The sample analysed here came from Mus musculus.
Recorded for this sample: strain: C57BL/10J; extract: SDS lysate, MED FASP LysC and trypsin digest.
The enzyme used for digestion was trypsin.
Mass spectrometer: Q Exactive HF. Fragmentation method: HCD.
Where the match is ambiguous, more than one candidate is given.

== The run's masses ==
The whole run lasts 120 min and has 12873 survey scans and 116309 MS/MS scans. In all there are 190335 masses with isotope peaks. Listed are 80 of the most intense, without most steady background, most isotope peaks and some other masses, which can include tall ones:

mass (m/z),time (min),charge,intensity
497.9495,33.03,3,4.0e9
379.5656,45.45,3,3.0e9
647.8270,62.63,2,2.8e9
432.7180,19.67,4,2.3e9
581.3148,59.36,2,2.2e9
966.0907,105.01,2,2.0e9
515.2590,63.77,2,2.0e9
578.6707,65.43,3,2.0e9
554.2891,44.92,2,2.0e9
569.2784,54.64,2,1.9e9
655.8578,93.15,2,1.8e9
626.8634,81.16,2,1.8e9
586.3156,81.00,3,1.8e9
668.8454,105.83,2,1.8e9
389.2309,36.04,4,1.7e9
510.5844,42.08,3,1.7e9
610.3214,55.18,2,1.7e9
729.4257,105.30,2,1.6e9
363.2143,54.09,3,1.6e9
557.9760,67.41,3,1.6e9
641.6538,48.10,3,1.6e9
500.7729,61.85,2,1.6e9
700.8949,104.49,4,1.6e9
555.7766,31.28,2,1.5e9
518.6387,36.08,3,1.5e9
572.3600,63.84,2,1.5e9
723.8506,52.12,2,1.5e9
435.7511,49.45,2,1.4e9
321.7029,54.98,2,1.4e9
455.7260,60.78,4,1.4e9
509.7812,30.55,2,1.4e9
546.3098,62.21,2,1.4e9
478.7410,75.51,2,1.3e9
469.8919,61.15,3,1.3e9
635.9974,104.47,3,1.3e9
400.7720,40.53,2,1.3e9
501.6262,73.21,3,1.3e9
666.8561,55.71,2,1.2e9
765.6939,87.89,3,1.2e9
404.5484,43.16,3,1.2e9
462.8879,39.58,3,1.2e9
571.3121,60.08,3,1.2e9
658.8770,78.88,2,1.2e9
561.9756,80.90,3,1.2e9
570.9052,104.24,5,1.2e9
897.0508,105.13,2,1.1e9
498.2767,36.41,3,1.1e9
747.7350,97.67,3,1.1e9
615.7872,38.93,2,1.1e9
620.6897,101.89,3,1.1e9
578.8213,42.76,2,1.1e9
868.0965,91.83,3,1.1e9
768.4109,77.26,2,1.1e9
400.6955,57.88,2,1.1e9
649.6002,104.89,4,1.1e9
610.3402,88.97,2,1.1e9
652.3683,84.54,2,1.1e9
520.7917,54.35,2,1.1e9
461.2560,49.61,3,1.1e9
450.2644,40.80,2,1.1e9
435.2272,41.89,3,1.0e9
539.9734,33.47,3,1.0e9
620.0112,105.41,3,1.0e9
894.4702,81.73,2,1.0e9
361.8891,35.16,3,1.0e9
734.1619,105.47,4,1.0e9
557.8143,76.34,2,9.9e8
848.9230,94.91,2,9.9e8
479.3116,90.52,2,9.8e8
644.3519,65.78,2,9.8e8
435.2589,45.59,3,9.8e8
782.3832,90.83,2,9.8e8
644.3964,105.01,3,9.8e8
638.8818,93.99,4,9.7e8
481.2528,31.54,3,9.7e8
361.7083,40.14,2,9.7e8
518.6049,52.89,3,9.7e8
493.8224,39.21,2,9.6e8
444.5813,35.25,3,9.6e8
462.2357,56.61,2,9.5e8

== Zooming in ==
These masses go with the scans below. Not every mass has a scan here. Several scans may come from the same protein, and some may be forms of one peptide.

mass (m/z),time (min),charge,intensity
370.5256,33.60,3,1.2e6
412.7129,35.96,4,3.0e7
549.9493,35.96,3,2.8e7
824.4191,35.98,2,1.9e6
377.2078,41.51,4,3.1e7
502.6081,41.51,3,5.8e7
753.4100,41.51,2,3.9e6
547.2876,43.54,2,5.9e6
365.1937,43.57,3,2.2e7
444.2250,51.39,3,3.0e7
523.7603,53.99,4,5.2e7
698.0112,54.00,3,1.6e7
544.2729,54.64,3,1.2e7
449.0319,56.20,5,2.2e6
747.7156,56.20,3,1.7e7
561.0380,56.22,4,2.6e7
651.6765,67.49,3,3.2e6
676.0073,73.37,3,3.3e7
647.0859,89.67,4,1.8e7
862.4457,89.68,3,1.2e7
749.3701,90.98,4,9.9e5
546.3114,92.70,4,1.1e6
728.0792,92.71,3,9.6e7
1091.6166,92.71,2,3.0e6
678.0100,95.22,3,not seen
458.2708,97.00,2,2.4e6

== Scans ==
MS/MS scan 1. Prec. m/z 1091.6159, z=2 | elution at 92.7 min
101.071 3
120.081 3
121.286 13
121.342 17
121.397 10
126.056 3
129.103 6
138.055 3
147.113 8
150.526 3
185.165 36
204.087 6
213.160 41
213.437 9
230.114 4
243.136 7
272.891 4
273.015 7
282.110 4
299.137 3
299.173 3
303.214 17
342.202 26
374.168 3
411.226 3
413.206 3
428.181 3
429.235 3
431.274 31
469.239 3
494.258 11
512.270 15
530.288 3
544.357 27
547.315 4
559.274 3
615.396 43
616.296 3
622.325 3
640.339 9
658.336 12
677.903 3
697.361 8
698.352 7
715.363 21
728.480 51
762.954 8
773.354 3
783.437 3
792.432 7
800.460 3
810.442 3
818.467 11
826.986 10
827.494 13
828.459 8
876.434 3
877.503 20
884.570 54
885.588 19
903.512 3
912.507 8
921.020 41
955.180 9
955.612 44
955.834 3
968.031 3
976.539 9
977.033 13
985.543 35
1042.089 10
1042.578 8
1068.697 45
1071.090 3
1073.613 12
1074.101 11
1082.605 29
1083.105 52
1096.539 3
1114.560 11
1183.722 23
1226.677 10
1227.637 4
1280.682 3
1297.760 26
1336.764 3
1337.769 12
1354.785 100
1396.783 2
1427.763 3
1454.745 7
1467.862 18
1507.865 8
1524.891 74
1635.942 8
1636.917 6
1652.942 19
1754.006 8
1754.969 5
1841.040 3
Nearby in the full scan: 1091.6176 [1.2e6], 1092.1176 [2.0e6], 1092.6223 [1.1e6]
Call: VIESTQGLGNDLAGVLALQRK - confident
Fragment matches: y1 +K = 147.113, y2 +R = 303.214, y3 +Q = 431.274, y4 +L = 544.357, y5 +A = 615.396, y6 +L = 728.480, y8 +GV = 884.570, y9 +A = 955.612, y10 +L = 1068.697, y11 +D = 1183.722, y12 +N = 1297.760, y13 +G = 1354.785, y13++ = 677.903, y14 +L = 1467.862, y15 +G = 1524.891, y15++ = 762.954, y16 +Q = 1652.942, y16++ = 826.986, y17 +T = 1754.006, y17++ = 877.503, y18 +S = 1841.040, y18++ = 921.020, y19++ +E = 985.543, y20++ +I = 1042.089, b2 +VI = 213.160, b3 +E = 342.202, b4 +S = 429.235, b5 +T = 530.288, b6 +Q = 658.336, b7 +G = 715.363, b8 +L = 828.459, b12 = 1227.637, b15 +AGV = 1454.745, y1-H2O = 129.103, y13-H2O = 1336.764, y13-NH3 = 1337.769, y15-NH3 = 1507.865, y16-NH3 = 1635.942, y16-NH3++ = 818.467, y18-NH3++ = 912.507, y19-H2O++ = 976.539, y19-NH3++ = 977.033, b4-H2O = 411.226, b5-H2O = 512.270, b6-H2O = 640.339, b7-H2O = 697.361, b8-H2O = 810.442, b11-H2O = 1096.539, a2 = 185.165, precursor-H2O++ = 1082.605, precursor-NH3++ = 1083.105, int(TQ) = 230.114, int(IE) = 243.136, int(QGL) = 299.173, int(STQG) = 374.168, immonium Q = 101.071, y16++ iso1 = 827.494

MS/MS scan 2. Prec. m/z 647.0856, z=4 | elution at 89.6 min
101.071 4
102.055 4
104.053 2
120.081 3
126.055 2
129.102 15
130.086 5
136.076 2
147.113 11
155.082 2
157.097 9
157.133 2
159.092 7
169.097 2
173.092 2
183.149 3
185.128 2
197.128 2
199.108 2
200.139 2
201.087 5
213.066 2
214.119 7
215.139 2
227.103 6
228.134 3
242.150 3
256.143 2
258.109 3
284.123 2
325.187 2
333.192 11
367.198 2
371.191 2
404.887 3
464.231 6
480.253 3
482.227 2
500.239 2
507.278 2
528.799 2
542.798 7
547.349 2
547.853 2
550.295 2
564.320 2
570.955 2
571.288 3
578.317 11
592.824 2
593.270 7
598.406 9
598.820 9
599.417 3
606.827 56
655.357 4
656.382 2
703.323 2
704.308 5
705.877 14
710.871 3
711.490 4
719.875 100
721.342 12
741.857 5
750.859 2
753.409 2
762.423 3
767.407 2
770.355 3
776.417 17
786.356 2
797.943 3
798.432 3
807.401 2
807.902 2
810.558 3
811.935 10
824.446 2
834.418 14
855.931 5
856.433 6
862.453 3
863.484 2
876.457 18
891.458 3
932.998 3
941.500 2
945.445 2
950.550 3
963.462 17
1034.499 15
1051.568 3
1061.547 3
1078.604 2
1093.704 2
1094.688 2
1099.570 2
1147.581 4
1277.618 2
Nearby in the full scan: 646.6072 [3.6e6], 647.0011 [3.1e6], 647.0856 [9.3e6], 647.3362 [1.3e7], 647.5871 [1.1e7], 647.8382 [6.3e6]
Call: ERQRTLGTAAAGPELAELQEMWK - confident
Fragment matches: y1 +K = 147.113, y2 +W = 333.192, y3 +M = 464.231, y4 +E = 593.270, y5 +Q = 721.342, y6 +L = 834.418, y7 +E = 963.462, y8 +A = 1034.499, y9 +L = 1147.581, b9++ = 507.278, b10++ +A = 542.798, b11++ +A = 578.317, b12++ +G = 606.827, b12+++ = 404.887, b13++ +P = 655.357, b14++ +E = 719.875, b14+++ = 480.253, b15++ +L = 776.417, b16++ +A = 811.935, b17++ +E = 876.457, b18++ +L = 932.998, b20++ +QE = 1061.547, y1-H2O = 129.102, y1-NH3 = 130.086, y5-H2O = 703.323, y5-NH3 = 704.308, y7-H2O = 945.445, b7-NH3 = 824.446, b14-H2O++ = 710.871, a1 = 102.055, int(GP) = 155.082, int(LA-CO) = 157.133, int(TA) = 173.092, int(LA) = 185.128, int(TL-H2O) = 197.128, int(PE-CO) = 199.108, int(AE) = 201.087, int(AAA) = 214.119, int(TL) = 215.139, int(PE) = 227.103, int(LQ) = 242.150, int(QE) = 258.109, int(GPE) = 284.123, int(ELQ) = 371.191, int(ELQE) = 500.239, immonium Q = 101.071, immonium M = 104.053, immonium W = 159.092

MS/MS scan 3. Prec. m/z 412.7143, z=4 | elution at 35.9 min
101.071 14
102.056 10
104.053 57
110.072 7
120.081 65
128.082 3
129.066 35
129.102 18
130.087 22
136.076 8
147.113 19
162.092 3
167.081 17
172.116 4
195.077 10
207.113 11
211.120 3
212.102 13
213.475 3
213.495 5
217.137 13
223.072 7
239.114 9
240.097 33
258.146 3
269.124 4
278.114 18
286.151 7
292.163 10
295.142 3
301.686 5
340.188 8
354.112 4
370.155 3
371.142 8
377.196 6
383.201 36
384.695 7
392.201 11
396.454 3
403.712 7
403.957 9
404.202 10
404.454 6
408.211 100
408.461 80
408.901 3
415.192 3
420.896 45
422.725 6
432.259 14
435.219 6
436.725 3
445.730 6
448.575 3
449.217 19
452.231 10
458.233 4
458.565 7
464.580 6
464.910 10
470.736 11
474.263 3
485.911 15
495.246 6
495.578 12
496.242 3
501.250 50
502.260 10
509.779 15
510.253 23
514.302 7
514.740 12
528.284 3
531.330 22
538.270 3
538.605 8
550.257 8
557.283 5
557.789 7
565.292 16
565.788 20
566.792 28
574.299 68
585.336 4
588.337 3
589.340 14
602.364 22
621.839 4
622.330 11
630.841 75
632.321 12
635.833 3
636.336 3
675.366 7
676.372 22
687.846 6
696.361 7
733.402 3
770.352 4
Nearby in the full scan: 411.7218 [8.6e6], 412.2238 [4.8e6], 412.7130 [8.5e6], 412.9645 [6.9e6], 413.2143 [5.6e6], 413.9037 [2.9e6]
Call: QQMLEREMAVREK - confident
Fragment matches: y1 +K = 147.113, y3 +RE = 432.259, y4 +V = 531.330, y5 +A = 602.364, y5++ = 301.686, y6 +M = 733.402, y8++ +RE = 509.779, y8+++ = 340.188, y9++ +E = 574.299, y9+++ = 383.201, y10++ +L = 630.841, y10+++ = 420.896, y11++ +M = 696.361, y11+++ = 464.580, b4 = 501.250, b11+++ = 458.233, y1-H2O = 129.102, y1-NH3 = 130.087, y2-H2O = 258.146, y4-NH3 = 514.302, y5-NH3 = 585.336, y7-H2O++ = 422.725, y9-H2O++ = 565.292, y9-NH3++ = 565.788, y10-H2O++ = 621.839, y10-NH3++ = 622.330, y11-NH3++ = 687.846, b2-H2O = 239.114, b2-NH3 = 240.097, b3-H2O = 370.155, b3-NH3 = 371.142, b6-H2O++ = 384.695, b7-H2O++ = 449.217, b8-H2O++ = 514.740, b9-H2O++ = 550.257, a1 = 101.071, precursor-H2O++++ = 408.211, precursor-NH3++++ = 408.461, int(ER) = 286.151, int(ERE) = 415.192, immonium E = 102.056, immonium M = 104.053, y11+++ iso1 = 464.910

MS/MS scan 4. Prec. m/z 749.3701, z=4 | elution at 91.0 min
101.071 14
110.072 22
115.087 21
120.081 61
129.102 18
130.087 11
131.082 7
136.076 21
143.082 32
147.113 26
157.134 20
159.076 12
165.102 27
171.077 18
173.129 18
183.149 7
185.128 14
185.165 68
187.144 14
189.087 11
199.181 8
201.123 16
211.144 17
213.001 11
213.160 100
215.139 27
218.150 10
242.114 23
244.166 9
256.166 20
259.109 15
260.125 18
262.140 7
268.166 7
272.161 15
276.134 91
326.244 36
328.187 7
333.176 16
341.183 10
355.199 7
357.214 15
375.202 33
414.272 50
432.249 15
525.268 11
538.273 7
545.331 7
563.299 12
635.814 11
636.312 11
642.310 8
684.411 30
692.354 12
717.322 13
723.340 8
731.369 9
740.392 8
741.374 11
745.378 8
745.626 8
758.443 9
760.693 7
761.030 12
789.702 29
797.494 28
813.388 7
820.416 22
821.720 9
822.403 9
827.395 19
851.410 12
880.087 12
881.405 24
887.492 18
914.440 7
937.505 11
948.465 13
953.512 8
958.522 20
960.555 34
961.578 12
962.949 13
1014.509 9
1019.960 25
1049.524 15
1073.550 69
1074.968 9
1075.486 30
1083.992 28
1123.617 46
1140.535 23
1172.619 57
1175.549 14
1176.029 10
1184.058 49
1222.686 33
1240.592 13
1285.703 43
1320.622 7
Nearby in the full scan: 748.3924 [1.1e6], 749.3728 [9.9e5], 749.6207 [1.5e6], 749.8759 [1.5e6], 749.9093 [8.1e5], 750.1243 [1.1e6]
Call: AALTSALSIQNYHLECTETQAWMREK - confident
Fragment matches: y1 +K = 147.113, y4 +MRE = 563.299, y6 +AW = 820.416, y7 +Q = 948.465, y8 +T = 1049.524, y8++ = 525.268, y14++ = 881.405, y15++ +Y = 962.949, y16++ +N = 1019.960, y17++ +Q = 1083.992, y18++ +I = 1140.535, y18+++ = 760.693, y19++ +S = 1184.058, y19+++ = 789.702, y20++ +L = 1240.592, y20+++ = 827.395, y22+++ +SA = 880.087, b2 +AA = 143.082, b3 +L = 256.166, b4 +T = 357.214, y1-H2O = 129.102, y1-NH3 = 130.087, y5-H2O = 731.369, y17-NH3++ = 1075.486, y19-NH3++ = 1175.549, a2 = 115.087, int(TSA-H2O) = 242.114, int(TSA) = 260.125, int(SAL) = 272.161, immonium Q = 101.071, immonium H = 110.072, immonium Y = 136.076, y18+++ iso1 = 761.030

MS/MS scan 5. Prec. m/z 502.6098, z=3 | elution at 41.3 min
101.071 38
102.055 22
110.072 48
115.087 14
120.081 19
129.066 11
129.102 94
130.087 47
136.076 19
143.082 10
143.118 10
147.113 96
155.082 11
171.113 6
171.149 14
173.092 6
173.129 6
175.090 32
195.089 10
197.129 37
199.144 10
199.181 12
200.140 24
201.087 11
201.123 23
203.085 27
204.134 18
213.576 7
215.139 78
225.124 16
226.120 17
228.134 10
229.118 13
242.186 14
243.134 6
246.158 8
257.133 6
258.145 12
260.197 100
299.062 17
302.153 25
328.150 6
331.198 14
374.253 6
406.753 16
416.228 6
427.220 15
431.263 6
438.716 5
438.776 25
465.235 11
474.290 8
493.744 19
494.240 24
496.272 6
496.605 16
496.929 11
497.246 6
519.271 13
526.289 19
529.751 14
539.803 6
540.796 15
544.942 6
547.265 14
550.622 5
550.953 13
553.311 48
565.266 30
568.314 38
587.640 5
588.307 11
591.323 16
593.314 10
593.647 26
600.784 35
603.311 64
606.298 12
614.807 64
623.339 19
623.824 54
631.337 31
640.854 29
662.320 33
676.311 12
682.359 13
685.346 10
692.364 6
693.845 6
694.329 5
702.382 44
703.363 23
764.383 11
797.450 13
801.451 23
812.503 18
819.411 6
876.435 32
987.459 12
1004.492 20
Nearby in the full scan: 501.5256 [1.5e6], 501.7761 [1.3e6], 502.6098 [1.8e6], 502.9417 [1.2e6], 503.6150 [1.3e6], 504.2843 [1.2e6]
Call: EIQGHEPRIADLK - confident
Fragment matches: y1 +K = 147.113, y2 +L = 260.197, y7 = 812.503, y7++ = 406.753, y9++ +HE = 539.803, y10++ +G = 568.314, b2 +EI = 243.134, b5 +QGH = 565.266, y1-H2O = 129.102, y1-NH3 = 130.087, y2-H2O = 242.186, y11-H2O++ = 623.339, b2-H2O = 225.124, b5-H2O = 547.265, b6-H2O = 676.311, b8-H2O++ = 465.235, b11-H2O++ = 614.807, a1 = 102.055, a2 = 215.139, precursor-H2O+++ = 496.605, precursor-NH3+++ = 496.929, int(PRIAD) = 553.311, immonium Q = 101.071, immonium H = 110.072

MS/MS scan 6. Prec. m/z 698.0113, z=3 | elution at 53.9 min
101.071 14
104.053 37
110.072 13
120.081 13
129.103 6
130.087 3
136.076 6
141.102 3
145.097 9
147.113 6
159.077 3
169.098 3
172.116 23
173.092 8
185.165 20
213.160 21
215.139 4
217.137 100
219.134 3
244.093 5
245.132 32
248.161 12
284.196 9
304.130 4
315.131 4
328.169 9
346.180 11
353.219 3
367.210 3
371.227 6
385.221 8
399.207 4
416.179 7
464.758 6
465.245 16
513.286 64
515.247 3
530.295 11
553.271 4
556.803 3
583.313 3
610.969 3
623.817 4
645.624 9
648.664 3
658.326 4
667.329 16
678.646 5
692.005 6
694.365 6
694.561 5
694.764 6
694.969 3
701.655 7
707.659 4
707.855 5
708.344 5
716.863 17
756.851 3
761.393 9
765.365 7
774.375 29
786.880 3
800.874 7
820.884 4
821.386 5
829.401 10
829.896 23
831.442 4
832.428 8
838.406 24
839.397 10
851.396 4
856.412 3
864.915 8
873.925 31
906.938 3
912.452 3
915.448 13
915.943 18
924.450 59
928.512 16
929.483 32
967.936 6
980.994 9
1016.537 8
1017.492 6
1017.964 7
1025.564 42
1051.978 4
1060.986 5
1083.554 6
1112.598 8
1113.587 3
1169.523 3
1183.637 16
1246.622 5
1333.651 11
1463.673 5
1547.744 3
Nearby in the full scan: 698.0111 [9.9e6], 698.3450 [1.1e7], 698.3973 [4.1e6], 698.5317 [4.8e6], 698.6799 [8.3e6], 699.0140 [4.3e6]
Call: MLTAQDVSYDEARNLHTK - confident
Fragment matches: y1 +K = 147.113, y2 +T = 248.161, y3 +H = 385.221, y9 = 1083.554, y10 +Y = 1246.622, y10++ = 623.817, y11 +S = 1333.651, y11++ = 667.329, y12++ +V = 716.863, y13 +D = 1547.744, y13++ = 774.375, y14++ +Q = 838.406, y15++ +A = 873.925, y16++ +T = 924.450, y17++ +L = 980.994, b2 +ML = 245.132, b3 +T = 346.180, y1-H2O = 129.103, y1-NH3 = 130.087, y3-H2O = 367.210, y11-H2O++ = 658.326, y12-H2O++ = 707.855, y12-NH3++ = 708.344, y13-H2O++ = 765.365, y14-H2O++ = 829.401, y14-NH3++ = 829.896, y15-H2O++ = 864.915, y16-H2O++ = 915.448, y16-NH3++ = 915.943, b3-H2O = 328.169, b4-H2O = 399.207, a2 = 217.137, precursor-H2O+++ = 692.005, int(TA-CO) = 145.097, int(TA) = 173.092, int(LT) = 215.139, int(QD) = 244.093, int(AQD) = 315.131, int(TAQD) = 416.179, immonium Q = 101.071, immonium M = 104.053, immonium H = 110.072, immonium Y = 136.076
Another precursor seems to contribute: IVASPPSTLPQGTK/2 at m/z 698.40, with b2 = 213.160, b3 = 284.196, b4 = 371.227, y5 = 530.295, y9 = 928.512, y10 = 1025.564, y11 = 1112.598, y12 = 1183.637

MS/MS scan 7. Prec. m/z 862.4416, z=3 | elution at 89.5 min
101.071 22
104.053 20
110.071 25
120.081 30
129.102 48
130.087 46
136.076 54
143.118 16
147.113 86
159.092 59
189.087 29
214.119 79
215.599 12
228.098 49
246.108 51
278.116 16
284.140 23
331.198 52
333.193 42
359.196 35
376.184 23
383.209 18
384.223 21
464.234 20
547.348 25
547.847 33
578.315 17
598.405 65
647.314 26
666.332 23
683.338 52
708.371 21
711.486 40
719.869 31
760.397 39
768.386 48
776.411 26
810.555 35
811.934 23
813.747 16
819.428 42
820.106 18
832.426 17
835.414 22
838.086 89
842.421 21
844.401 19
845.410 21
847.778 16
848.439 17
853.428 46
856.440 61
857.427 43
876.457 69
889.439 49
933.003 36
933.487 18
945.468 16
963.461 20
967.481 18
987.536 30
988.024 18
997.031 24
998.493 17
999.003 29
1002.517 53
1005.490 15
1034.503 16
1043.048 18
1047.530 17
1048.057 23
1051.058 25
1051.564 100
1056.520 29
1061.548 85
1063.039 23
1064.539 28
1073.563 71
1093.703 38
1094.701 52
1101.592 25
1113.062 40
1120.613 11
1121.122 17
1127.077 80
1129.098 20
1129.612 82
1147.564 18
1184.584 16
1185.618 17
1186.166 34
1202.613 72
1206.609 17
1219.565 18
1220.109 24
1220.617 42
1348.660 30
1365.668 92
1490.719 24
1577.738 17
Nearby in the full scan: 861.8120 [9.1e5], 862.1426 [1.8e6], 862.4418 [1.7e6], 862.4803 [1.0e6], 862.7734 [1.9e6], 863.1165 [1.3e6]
Same neutral mass as scan 2, at another charge and at about the same time. The peaks in common include that scan's b17++, b18++, b20++, y1, y2, y3, y7 and y8.
Call: ERQRTLGTAAAGPELAELQEMWK - probable
Fragment matches: y1 +K = 147.113, y2 +W = 333.193, y3 +M = 464.234, y7 = 963.461, y8 +A = 1034.503, y22+++ = 819.428, b11++ = 578.315, b14++ +GPE = 719.869, b15++ +L = 776.411, b16++ +A = 811.934, b17++ +E = 876.457, b18++ +L = 933.003, b19++ +Q = 997.031, b20++ +E = 1061.548, b21++ +M = 1127.077, b22++ +W = 1220.109, y1-H2O = 129.102, y1-NH3 = 130.087, b19-H2O++ = 988.024, precursor-H2O+++ = 856.440, immonium Q = 101.071, immonium M = 104.053, immonium W = 159.092, b22++ iso1 = 1220.617
Another precursor seems to contribute: VNLGVGAYRTDESQPWVLPVVRK/3 at m/z 861.81, with b2 = 214.119, b4 = 384.223, y5 = 598.405, y6 = 711.486, y7 = 810.555, b14 = 1490.719

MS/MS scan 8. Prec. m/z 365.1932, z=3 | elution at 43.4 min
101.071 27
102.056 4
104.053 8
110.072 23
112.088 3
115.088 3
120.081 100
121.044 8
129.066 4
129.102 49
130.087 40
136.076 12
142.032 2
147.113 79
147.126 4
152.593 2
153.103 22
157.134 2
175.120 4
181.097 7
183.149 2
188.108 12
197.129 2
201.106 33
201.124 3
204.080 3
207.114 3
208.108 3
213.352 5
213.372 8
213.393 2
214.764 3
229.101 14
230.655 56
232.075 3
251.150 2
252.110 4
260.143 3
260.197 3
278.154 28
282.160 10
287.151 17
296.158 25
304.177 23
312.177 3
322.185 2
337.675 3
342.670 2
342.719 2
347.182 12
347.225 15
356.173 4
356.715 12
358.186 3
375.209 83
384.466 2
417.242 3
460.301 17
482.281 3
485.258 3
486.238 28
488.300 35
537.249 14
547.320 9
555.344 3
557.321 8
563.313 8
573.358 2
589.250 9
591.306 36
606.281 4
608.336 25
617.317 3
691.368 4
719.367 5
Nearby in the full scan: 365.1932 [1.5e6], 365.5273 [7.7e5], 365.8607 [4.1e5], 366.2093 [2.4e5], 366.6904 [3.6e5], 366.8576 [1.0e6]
Call: FRALCQPMK - confident
Fragment matches: y1 +K = 147.113, y2 +M = 278.154, y5 +CQP = 606.281, b2 +FR = 304.177, b2++ = 152.593, b3 +A = 375.209, b3++ = 188.108, b4 +L = 488.300, b5 +C = 591.306, b5++ = 296.158, b6 +Q = 719.367, y1-H2O = 129.102, y1-NH3 = 130.087, y2-H2O = 260.143, y4-H2O = 485.258, y4-NH3 = 486.238, y5-NH3 = 589.250, b2-NH3 = 287.151, b3-NH3 = 358.186, a3 = 347.225, a4 = 460.301, a5 = 563.313, a6 = 691.368, int(PM-CO) = 201.106, int(CQ-CO) = 204.080, int(PM) = 229.101, int(CQ) = 232.075, immonium Q = 101.071, immonium M = 104.053, immonium R-NH3 = 112.088, immonium F = 120.081

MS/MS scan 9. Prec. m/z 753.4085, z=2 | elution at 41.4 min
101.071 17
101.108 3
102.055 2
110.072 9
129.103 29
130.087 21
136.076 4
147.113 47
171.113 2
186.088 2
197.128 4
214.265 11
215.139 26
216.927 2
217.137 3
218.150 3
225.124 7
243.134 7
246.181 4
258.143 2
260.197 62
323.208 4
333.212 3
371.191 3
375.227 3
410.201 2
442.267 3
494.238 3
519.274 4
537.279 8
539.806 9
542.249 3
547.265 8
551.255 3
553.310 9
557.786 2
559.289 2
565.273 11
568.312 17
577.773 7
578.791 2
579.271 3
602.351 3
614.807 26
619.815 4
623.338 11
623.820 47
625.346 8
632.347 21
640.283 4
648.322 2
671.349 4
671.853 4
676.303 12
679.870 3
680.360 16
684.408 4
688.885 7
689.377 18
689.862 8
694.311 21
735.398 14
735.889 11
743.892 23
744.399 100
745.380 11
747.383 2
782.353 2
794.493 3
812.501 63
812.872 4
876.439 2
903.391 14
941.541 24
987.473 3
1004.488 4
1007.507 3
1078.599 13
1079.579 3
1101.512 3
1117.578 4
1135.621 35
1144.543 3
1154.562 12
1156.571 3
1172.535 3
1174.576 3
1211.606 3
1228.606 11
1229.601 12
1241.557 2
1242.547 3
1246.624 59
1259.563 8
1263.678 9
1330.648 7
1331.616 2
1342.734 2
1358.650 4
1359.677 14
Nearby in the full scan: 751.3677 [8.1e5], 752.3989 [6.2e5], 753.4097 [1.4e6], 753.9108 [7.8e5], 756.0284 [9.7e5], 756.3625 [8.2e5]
Same neutral mass as scan 5, at another charge and at about the same time. Shared peaks include that scan's b2, b5, y1, y2, y7, y9++ and y10++.
Call: EIQGHEPRIADLK - confident
Fragment matches: y1 +K = 147.113, y2 +L = 260.197, y3 +D = 375.227, y7 = 812.501, y8 +E = 941.541, y9 +H = 1078.599, y9++ = 539.806, y10 +G = 1135.621, y10++ = 568.312, y11 +Q = 1263.678, y11++ = 632.347, y12++ +I = 688.885, b2 +EI = 243.134, b3 +Q = 371.191, b5 +GH = 565.273, b6 +E = 694.311, b11 = 1246.624, b11++ = 623.820, b12 +L = 1359.677, b12++ = 680.360, y1-H2O = 129.103, y1-NH3 = 130.087, y7-H2O = 794.493, y11-H2O++ = 623.338, y12-H2O++ = 679.870, b2-H2O = 225.124, b4-H2O = 410.201, b5-H2O = 547.265, b6-H2O = 676.303, b10-NH3++ = 557.786, b11-H2O = 1228.606, b11-NH3 = 1229.601, b11-H2O++ = 614.807, b12-H2O++ = 671.349, b12-NH3++ = 671.853, a1 = 102.055, a2 = 215.139, a5 = 537.279, precursor-H2O++ = 744.399, int(QG) = 186.088, int(PRIAD) = 553.310, immonium Q = 101.071, immonium K = 101.108, immonium H = 110.072

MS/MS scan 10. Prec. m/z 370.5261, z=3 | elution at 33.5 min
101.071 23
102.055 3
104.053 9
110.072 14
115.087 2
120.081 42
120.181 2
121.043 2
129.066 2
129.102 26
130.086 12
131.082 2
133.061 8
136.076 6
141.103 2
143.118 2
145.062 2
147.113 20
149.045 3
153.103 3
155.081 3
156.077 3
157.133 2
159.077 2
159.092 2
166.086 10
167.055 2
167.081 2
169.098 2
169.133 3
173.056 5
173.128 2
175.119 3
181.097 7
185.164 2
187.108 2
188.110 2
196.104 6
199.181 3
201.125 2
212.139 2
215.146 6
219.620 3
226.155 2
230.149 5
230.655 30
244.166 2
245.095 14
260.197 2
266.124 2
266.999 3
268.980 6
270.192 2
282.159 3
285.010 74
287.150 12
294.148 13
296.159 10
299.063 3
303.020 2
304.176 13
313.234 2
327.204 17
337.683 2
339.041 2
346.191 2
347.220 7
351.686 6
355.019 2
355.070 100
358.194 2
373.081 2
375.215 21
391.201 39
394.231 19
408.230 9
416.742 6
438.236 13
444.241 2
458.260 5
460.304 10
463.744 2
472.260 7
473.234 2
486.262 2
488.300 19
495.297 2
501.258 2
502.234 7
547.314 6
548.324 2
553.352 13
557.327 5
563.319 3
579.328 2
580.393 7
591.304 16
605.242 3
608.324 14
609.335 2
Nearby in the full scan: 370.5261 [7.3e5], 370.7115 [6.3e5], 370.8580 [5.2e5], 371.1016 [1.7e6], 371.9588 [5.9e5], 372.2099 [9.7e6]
Against scan 8, the neutral mass is about 16.00 Da heavier. The peaks in common include scan 8's b2, b3, b3++, b4, b5, b5++ and y1. Shifted by that mass: scan 8's y2 to 294.148.
Call: FRALCQPM(ox)K - confident
Fragment matches: y1 +K = 147.113, y2 +M(ox) = 294.148, y3 +P = 391.201, y3++ = 196.104, b2 +FR = 304.176, b3 +A = 375.215, b3++ = 188.110, b4 +L = 488.300, b5 +C = 591.304, b5++ = 296.159, y1-H2O = 129.102, y1-NH3 = 130.086, y2-CH4SO = 230.149, y3-CH4SO = 327.204, y4-NH3 = 502.234, y5-NH3 = 605.242, b2-NH3 = 287.150, a3 = 347.220, a4 = 460.304, int(RALC) = 444.241, immonium Q = 101.071, immonium M = 104.053, immonium F = 120.081

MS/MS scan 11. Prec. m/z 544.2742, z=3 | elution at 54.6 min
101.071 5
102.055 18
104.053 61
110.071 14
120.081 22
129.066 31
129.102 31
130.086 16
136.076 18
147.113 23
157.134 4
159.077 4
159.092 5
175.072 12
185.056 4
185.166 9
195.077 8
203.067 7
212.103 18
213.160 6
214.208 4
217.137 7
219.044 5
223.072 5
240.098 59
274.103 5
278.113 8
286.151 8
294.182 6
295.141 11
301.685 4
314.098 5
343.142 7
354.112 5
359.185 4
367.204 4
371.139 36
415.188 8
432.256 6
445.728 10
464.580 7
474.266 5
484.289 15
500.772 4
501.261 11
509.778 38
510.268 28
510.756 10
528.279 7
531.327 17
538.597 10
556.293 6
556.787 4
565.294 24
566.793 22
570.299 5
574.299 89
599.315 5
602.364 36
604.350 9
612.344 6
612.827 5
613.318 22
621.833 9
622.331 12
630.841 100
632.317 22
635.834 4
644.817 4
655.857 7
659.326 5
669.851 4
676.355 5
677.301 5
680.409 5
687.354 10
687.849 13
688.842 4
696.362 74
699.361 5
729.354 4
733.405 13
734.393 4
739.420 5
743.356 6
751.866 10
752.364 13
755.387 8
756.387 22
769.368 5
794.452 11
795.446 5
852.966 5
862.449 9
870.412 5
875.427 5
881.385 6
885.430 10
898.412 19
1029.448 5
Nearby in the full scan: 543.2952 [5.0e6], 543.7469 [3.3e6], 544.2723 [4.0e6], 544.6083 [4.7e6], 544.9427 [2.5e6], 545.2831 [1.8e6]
Against scan 3, this peptide measures about 17.03 Da lighter. The peaks in common include that scan's y5, y5++, y6, y8++, y9++, y10++, y11++ and y11+++.
Call: (pyro)-QQMLEREMAVREK - confident
Fragment matches: y1 +K = 147.113, y3 +RE = 432.256, y4 +V = 531.327, y5 +A = 602.364, y5++ = 301.685, y6 +M = 733.405, y6++ = 367.204, y7 +E = 862.449, y8++ +R = 509.778, y9++ +E = 574.299, y10++ +L = 630.841, y11++ +M = 696.362, y11+++ = 464.580, b2 +(pyro)-QQ = 240.098, b3 +M = 371.139, b6 +LER = 769.368, b7 +E = 898.412, b8 +M = 1029.448, y1-H2O = 129.102, y1-NH3 = 130.086, y8-H2O++ = 500.772, y8-NH3++ = 501.261, y9-H2O++ = 565.294, y10-H2O++ = 621.833, y10-NH3++ = 622.331, y11-H2O++ = 687.354, y11-NH3++ = 687.849, b2-NH3 = 223.072, b3-NH3 = 354.112, b7-NH3 = 881.385, a2 = 212.103, a3 = 343.142, a7 = 870.412, precursor-NH3+++ = 538.597, int(ER) = 286.151, int(LERE) = 528.279, immonium Q = 101.071, immonium E = 102.055, immonium M = 104.053
Another precursor seems to contribute: LRVDPVNFK/2 at m/z 544.32, with y2 = 294.182, b4 = 484.289, y5 = 604.350, b6 = 680.409, b7 = 794.452

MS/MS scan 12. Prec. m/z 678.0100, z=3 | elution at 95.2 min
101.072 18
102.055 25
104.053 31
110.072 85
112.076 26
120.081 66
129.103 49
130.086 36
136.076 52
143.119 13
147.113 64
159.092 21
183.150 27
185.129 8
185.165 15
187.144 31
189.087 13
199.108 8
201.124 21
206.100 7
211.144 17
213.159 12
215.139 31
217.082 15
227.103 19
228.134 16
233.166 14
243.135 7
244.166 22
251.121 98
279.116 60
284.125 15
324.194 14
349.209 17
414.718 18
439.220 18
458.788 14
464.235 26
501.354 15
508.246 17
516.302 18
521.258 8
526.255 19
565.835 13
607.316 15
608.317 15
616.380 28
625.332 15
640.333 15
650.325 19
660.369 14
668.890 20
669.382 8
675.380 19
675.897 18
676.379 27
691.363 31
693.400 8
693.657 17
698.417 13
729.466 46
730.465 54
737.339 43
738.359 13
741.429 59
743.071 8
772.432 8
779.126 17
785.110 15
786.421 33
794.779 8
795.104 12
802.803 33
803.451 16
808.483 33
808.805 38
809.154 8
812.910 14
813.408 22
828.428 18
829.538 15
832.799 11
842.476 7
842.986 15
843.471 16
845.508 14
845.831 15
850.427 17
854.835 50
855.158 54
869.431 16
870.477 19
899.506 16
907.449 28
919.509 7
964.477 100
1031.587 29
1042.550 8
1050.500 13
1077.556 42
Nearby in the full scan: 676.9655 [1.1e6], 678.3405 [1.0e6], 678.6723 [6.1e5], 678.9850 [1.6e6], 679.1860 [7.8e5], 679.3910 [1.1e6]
Call: TLGTAAAGPELAELQEM(ox)WK - probable
Fragment matches: y1 +K = 147.113, y5 = 737.339, y6 +L = 850.427, y8 +AE = 1050.500, b2 +TL = 215.139, b10 = 869.431, y1-H2O = 129.103, y1-NH3 = 130.086, y6-CH4SO = 786.421, b8-H2O = 625.332, a2 = 187.144, a3 = 244.166, immonium Q = 101.072, immonium E = 102.055, immonium M = 104.053, immonium W = 159.092

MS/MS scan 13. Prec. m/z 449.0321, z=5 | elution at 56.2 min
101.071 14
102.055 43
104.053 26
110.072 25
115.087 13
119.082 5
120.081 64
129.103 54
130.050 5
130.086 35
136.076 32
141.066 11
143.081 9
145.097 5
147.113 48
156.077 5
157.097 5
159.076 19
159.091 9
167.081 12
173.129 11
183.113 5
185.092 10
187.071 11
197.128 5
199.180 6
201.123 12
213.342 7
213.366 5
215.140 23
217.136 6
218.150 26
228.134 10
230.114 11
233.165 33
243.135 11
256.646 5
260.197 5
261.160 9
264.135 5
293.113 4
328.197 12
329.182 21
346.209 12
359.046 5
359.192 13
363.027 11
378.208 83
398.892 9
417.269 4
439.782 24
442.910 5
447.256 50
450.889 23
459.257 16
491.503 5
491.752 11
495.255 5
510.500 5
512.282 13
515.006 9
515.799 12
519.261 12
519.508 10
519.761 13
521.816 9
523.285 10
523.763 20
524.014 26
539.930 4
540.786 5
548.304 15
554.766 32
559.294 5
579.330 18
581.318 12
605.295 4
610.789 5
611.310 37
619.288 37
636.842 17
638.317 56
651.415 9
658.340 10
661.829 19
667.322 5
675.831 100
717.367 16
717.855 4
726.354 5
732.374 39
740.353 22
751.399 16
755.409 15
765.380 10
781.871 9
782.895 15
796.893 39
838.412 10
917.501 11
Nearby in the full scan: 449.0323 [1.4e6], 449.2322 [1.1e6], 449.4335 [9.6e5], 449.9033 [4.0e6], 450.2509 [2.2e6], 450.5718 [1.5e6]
Call: LEDLHRRWDELETTTQAK - confident
Fragment matches: y1 +K = 147.113, y2 +A = 218.150, y3 +Q = 346.209, y4 +T = 447.256, y5 +T = 548.304, b2 +LE = 243.135, b9++ = 611.310, b10++ +E = 675.831, b10+++ = 450.889, b11++ +L = 732.374, b12++ +E = 796.893, y1-H2O = 129.103, y1-NH3 = 130.086, y2-NH3 = 201.123, y3-H2O = 328.197, y3-NH3 = 329.182, b10-NH3++ = 667.322, b13-H2O++ = 838.412, a2 = 215.140, immonium Q = 101.071, immonium E = 102.055, immonium H = 110.072, immonium W = 159.091

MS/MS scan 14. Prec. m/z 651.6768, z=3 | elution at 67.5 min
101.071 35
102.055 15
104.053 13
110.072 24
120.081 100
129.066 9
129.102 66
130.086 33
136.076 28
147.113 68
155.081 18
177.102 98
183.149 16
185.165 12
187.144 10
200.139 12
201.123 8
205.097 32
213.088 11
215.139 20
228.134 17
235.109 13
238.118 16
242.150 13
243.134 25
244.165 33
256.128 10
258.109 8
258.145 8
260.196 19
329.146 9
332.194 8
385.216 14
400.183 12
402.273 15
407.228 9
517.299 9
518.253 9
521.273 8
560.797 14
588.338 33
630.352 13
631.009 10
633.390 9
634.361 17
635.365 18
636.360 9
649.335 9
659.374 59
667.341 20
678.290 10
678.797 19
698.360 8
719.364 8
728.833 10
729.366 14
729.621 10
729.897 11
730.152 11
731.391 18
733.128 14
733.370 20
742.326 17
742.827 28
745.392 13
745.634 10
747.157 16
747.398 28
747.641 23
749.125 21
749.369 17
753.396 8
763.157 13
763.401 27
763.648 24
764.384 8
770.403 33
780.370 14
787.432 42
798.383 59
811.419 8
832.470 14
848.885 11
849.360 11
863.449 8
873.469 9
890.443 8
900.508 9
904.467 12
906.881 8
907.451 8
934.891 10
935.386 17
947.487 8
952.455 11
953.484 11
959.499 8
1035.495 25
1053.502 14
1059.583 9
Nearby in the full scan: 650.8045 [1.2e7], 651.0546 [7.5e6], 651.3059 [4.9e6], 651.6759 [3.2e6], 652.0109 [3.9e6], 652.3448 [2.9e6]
Call: VLSHTEMPGTLQAADAAIK - confident
Fragment matches: y1 +K = 147.113, y2 +I = 260.196, y4 +AA = 402.273, y5 +D = 517.299, y6 +A = 588.338, y7 +A = 659.374, y8 +Q = 787.432, y9 +L = 900.508, b6 = 667.341, b7 +M = 798.383, b9 +PG = 952.455, b10 +T = 1053.502, y1-H2O = 129.102, y1-NH3 = 130.086, y8-NH3 = 770.403, y8-H2O++ = 385.216, b6-H2O = 649.335, b7-H2O = 780.370, b10-H2O = 1035.495, b10-H2O++ = 518.253, a2 = 185.165, int(PGT-H2O) = 238.118, int(PGT) = 256.128, int(AAD) = 258.109, int(AADA) = 329.146, immonium Q = 101.071, immonium E = 102.055, immonium M = 104.053, immonium H = 110.072

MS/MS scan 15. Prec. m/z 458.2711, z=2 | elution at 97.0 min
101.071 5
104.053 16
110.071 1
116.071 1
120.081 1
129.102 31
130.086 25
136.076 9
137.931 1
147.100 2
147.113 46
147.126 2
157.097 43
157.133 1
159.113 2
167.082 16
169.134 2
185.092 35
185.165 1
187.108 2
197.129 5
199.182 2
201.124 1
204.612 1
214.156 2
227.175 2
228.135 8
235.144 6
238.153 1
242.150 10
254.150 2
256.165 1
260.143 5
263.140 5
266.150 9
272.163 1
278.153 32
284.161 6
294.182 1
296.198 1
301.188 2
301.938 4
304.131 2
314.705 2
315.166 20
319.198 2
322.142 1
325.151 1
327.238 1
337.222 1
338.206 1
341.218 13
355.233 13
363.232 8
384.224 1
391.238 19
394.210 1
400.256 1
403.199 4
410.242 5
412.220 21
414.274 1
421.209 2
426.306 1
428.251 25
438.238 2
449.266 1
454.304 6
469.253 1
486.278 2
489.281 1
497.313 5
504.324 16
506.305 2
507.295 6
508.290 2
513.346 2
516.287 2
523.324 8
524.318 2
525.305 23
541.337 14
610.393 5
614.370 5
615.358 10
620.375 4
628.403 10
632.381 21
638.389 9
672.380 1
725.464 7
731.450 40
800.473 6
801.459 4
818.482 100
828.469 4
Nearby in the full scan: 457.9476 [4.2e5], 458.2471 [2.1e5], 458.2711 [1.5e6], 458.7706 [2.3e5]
Call: PSVQLLMK - confident
Fragment matches: y1 +K = 147.113, y2 +M = 278.153, y3 +L = 391.238, y4 +L = 504.324, y5 +Q = 632.381, y6 +V = 731.450, y7 +S = 818.482, b2 +PS = 185.092, b3 +V = 284.161, b4 +Q = 412.220, b5 +L = 525.305, b6 +L = 638.389, y1-H2O = 129.102, y1-NH3 = 130.086, y2-H2O = 260.143, y5-NH3 = 615.358, y7-H2O = 800.473, y7-NH3 = 801.459, b2-H2O = 167.082, b3-H2O = 266.150, b4-H2O = 394.210, b5-H2O = 507.295, b6-H2O = 620.375, a2 = 157.097, a3 = 256.165, a4 = 384.224, a5 = 497.313, a6 = 610.393, precursor-H2O++ = 449.266, int(SV-CO) = 159.113, int(SV) = 187.108, int(LL-CO) = 199.182, int(QL-CO) = 214.156, int(LL) = 227.175, int(VQ) = 228.135, int(QL) = 242.150, int(SVQ) = 315.166, int(VQL) = 341.218, int(QLL) = 355.233, int(SVQL) = 428.251, int(VQLL) = 454.304, int(QLLM) = 486.278, immonium Q = 101.071, immonium M = 104.053

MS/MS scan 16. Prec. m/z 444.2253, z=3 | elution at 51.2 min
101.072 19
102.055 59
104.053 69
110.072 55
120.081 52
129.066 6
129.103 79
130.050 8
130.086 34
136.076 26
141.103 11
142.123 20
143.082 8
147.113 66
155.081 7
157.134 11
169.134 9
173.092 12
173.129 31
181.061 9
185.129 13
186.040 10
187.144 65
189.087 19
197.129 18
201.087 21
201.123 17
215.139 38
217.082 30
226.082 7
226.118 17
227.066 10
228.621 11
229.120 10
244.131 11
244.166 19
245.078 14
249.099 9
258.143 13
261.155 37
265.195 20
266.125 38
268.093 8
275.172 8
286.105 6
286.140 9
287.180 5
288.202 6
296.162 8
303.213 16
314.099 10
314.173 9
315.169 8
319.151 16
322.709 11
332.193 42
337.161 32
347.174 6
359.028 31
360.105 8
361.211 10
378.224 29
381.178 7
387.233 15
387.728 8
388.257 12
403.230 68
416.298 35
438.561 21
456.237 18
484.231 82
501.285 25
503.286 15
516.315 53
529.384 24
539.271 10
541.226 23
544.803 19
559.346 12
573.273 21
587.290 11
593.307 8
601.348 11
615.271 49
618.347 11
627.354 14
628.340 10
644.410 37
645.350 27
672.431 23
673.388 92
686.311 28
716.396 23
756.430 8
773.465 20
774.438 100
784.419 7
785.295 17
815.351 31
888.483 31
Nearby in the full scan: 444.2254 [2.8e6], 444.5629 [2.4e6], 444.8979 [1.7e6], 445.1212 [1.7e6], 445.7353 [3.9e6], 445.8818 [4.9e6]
Call: HQAFMAELAANK - confident
Fragment matches: y1 +K = 147.113, y2 +N = 261.155, y3 +A = 332.193, y4 +A = 403.230, y5 +L = 516.315, y6 +E = 645.350, y7 +A = 716.396, b2 +HQ = 266.125, b3 +A = 337.161, b4 +F = 484.231, b5 +M = 615.271, b6 +A = 686.311, b7 +E = 815.351, y1-H2O = 129.103, y1-NH3 = 130.086, y2-NH3 = 244.131, y3-NH3 = 315.169, y6-H2O++ = 314.173, b2-NH3 = 249.099, b3-H2O = 319.151, a4 = 456.237, int(QAF) = 347.174, immonium Q = 101.072, immonium E = 102.055, immonium M = 104.053, immonium H = 110.072, immonium F = 120.081
Another precursor seems to contribute: ITGLDLQK/2 at m/z 444.27, with b2 = 215.139, y2 = 275.172, y3 = 388.257, y4 = 503.286, y6 = 673.388, y7 = 774.438

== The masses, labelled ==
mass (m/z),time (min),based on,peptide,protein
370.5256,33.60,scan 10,FRALCQPM(ox)K,Sptbn2
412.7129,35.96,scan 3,QQMLEREMAVREK,Sptbn2
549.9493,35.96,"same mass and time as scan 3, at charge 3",QQMLEREMAVREK,Sptbn2
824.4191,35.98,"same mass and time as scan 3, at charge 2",QQMLEREMAVREK,Sptbn2
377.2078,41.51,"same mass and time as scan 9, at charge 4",EIQGHEPRIADLK,Sptbn2
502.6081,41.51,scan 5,EIQGHEPRIADLK,Sptbn2
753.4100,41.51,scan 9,EIQGHEPRIADLK,Sptbn2
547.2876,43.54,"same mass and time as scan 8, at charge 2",FRALCQPMK,Sptbn2
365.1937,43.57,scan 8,FRALCQPMK,Sptbn2
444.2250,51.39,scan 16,HQAFMAELAANK,Sptbn2
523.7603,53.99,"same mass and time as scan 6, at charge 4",MLTAQDVSYDEARNLHTK,Sptbn2
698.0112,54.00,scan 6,MLTAQDVSYDEARNLHTK,Sptbn2
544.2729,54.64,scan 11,(pyro)-QQMLEREMAVREK,Sptbn2
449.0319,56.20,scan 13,LEDLHRRWDELETTTQAK,Sptbn2
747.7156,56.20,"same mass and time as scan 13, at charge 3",LEDLHRRWDELETTTQAK,Sptbn2
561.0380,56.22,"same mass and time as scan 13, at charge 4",LEDLHRRWDELETTTQAK,Sptbn2
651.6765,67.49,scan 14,VLSHTEMPGTLQAADAAIK,Sptbn2
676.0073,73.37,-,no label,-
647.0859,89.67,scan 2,ERQRTLGTAAAGPELAELQEMWK,Sptbn2
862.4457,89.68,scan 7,ERQRTLGTAAAGPELAELQEMWK,Sptbn2
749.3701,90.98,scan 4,AALTSALSIQNYHLECTETQAWMREK,Sptbn2
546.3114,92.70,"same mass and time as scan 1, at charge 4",VIESTQGLGNDLAGVLALQRK,Sptbn2
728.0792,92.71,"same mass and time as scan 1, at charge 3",VIESTQGLGNDLAGVLALQRK,Sptbn2
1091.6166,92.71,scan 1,VIESTQGLGNDLAGVLALQRK,Sptbn2
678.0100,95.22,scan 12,TLGTAAAGPELAELQEM(ox)WK,Sptbn2
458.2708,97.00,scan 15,PSVQLLMK,Sptbn2

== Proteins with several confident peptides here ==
- Scans 1, 2, 3, 4, 5, 6, 7, 8, 9, 10, 11, 12, 13, 14, 15 and 16: 12 peptides of Spectrin beta chain (Sptbn2, Q68FG2). These scans cover residues 952-977, 980-1000, 1194-1212, 1298-1315, 1319-1330, 1358-1375, 1425-1437, 1470-1478, 1521-1528 and 1536-1571 of its 2388 residues.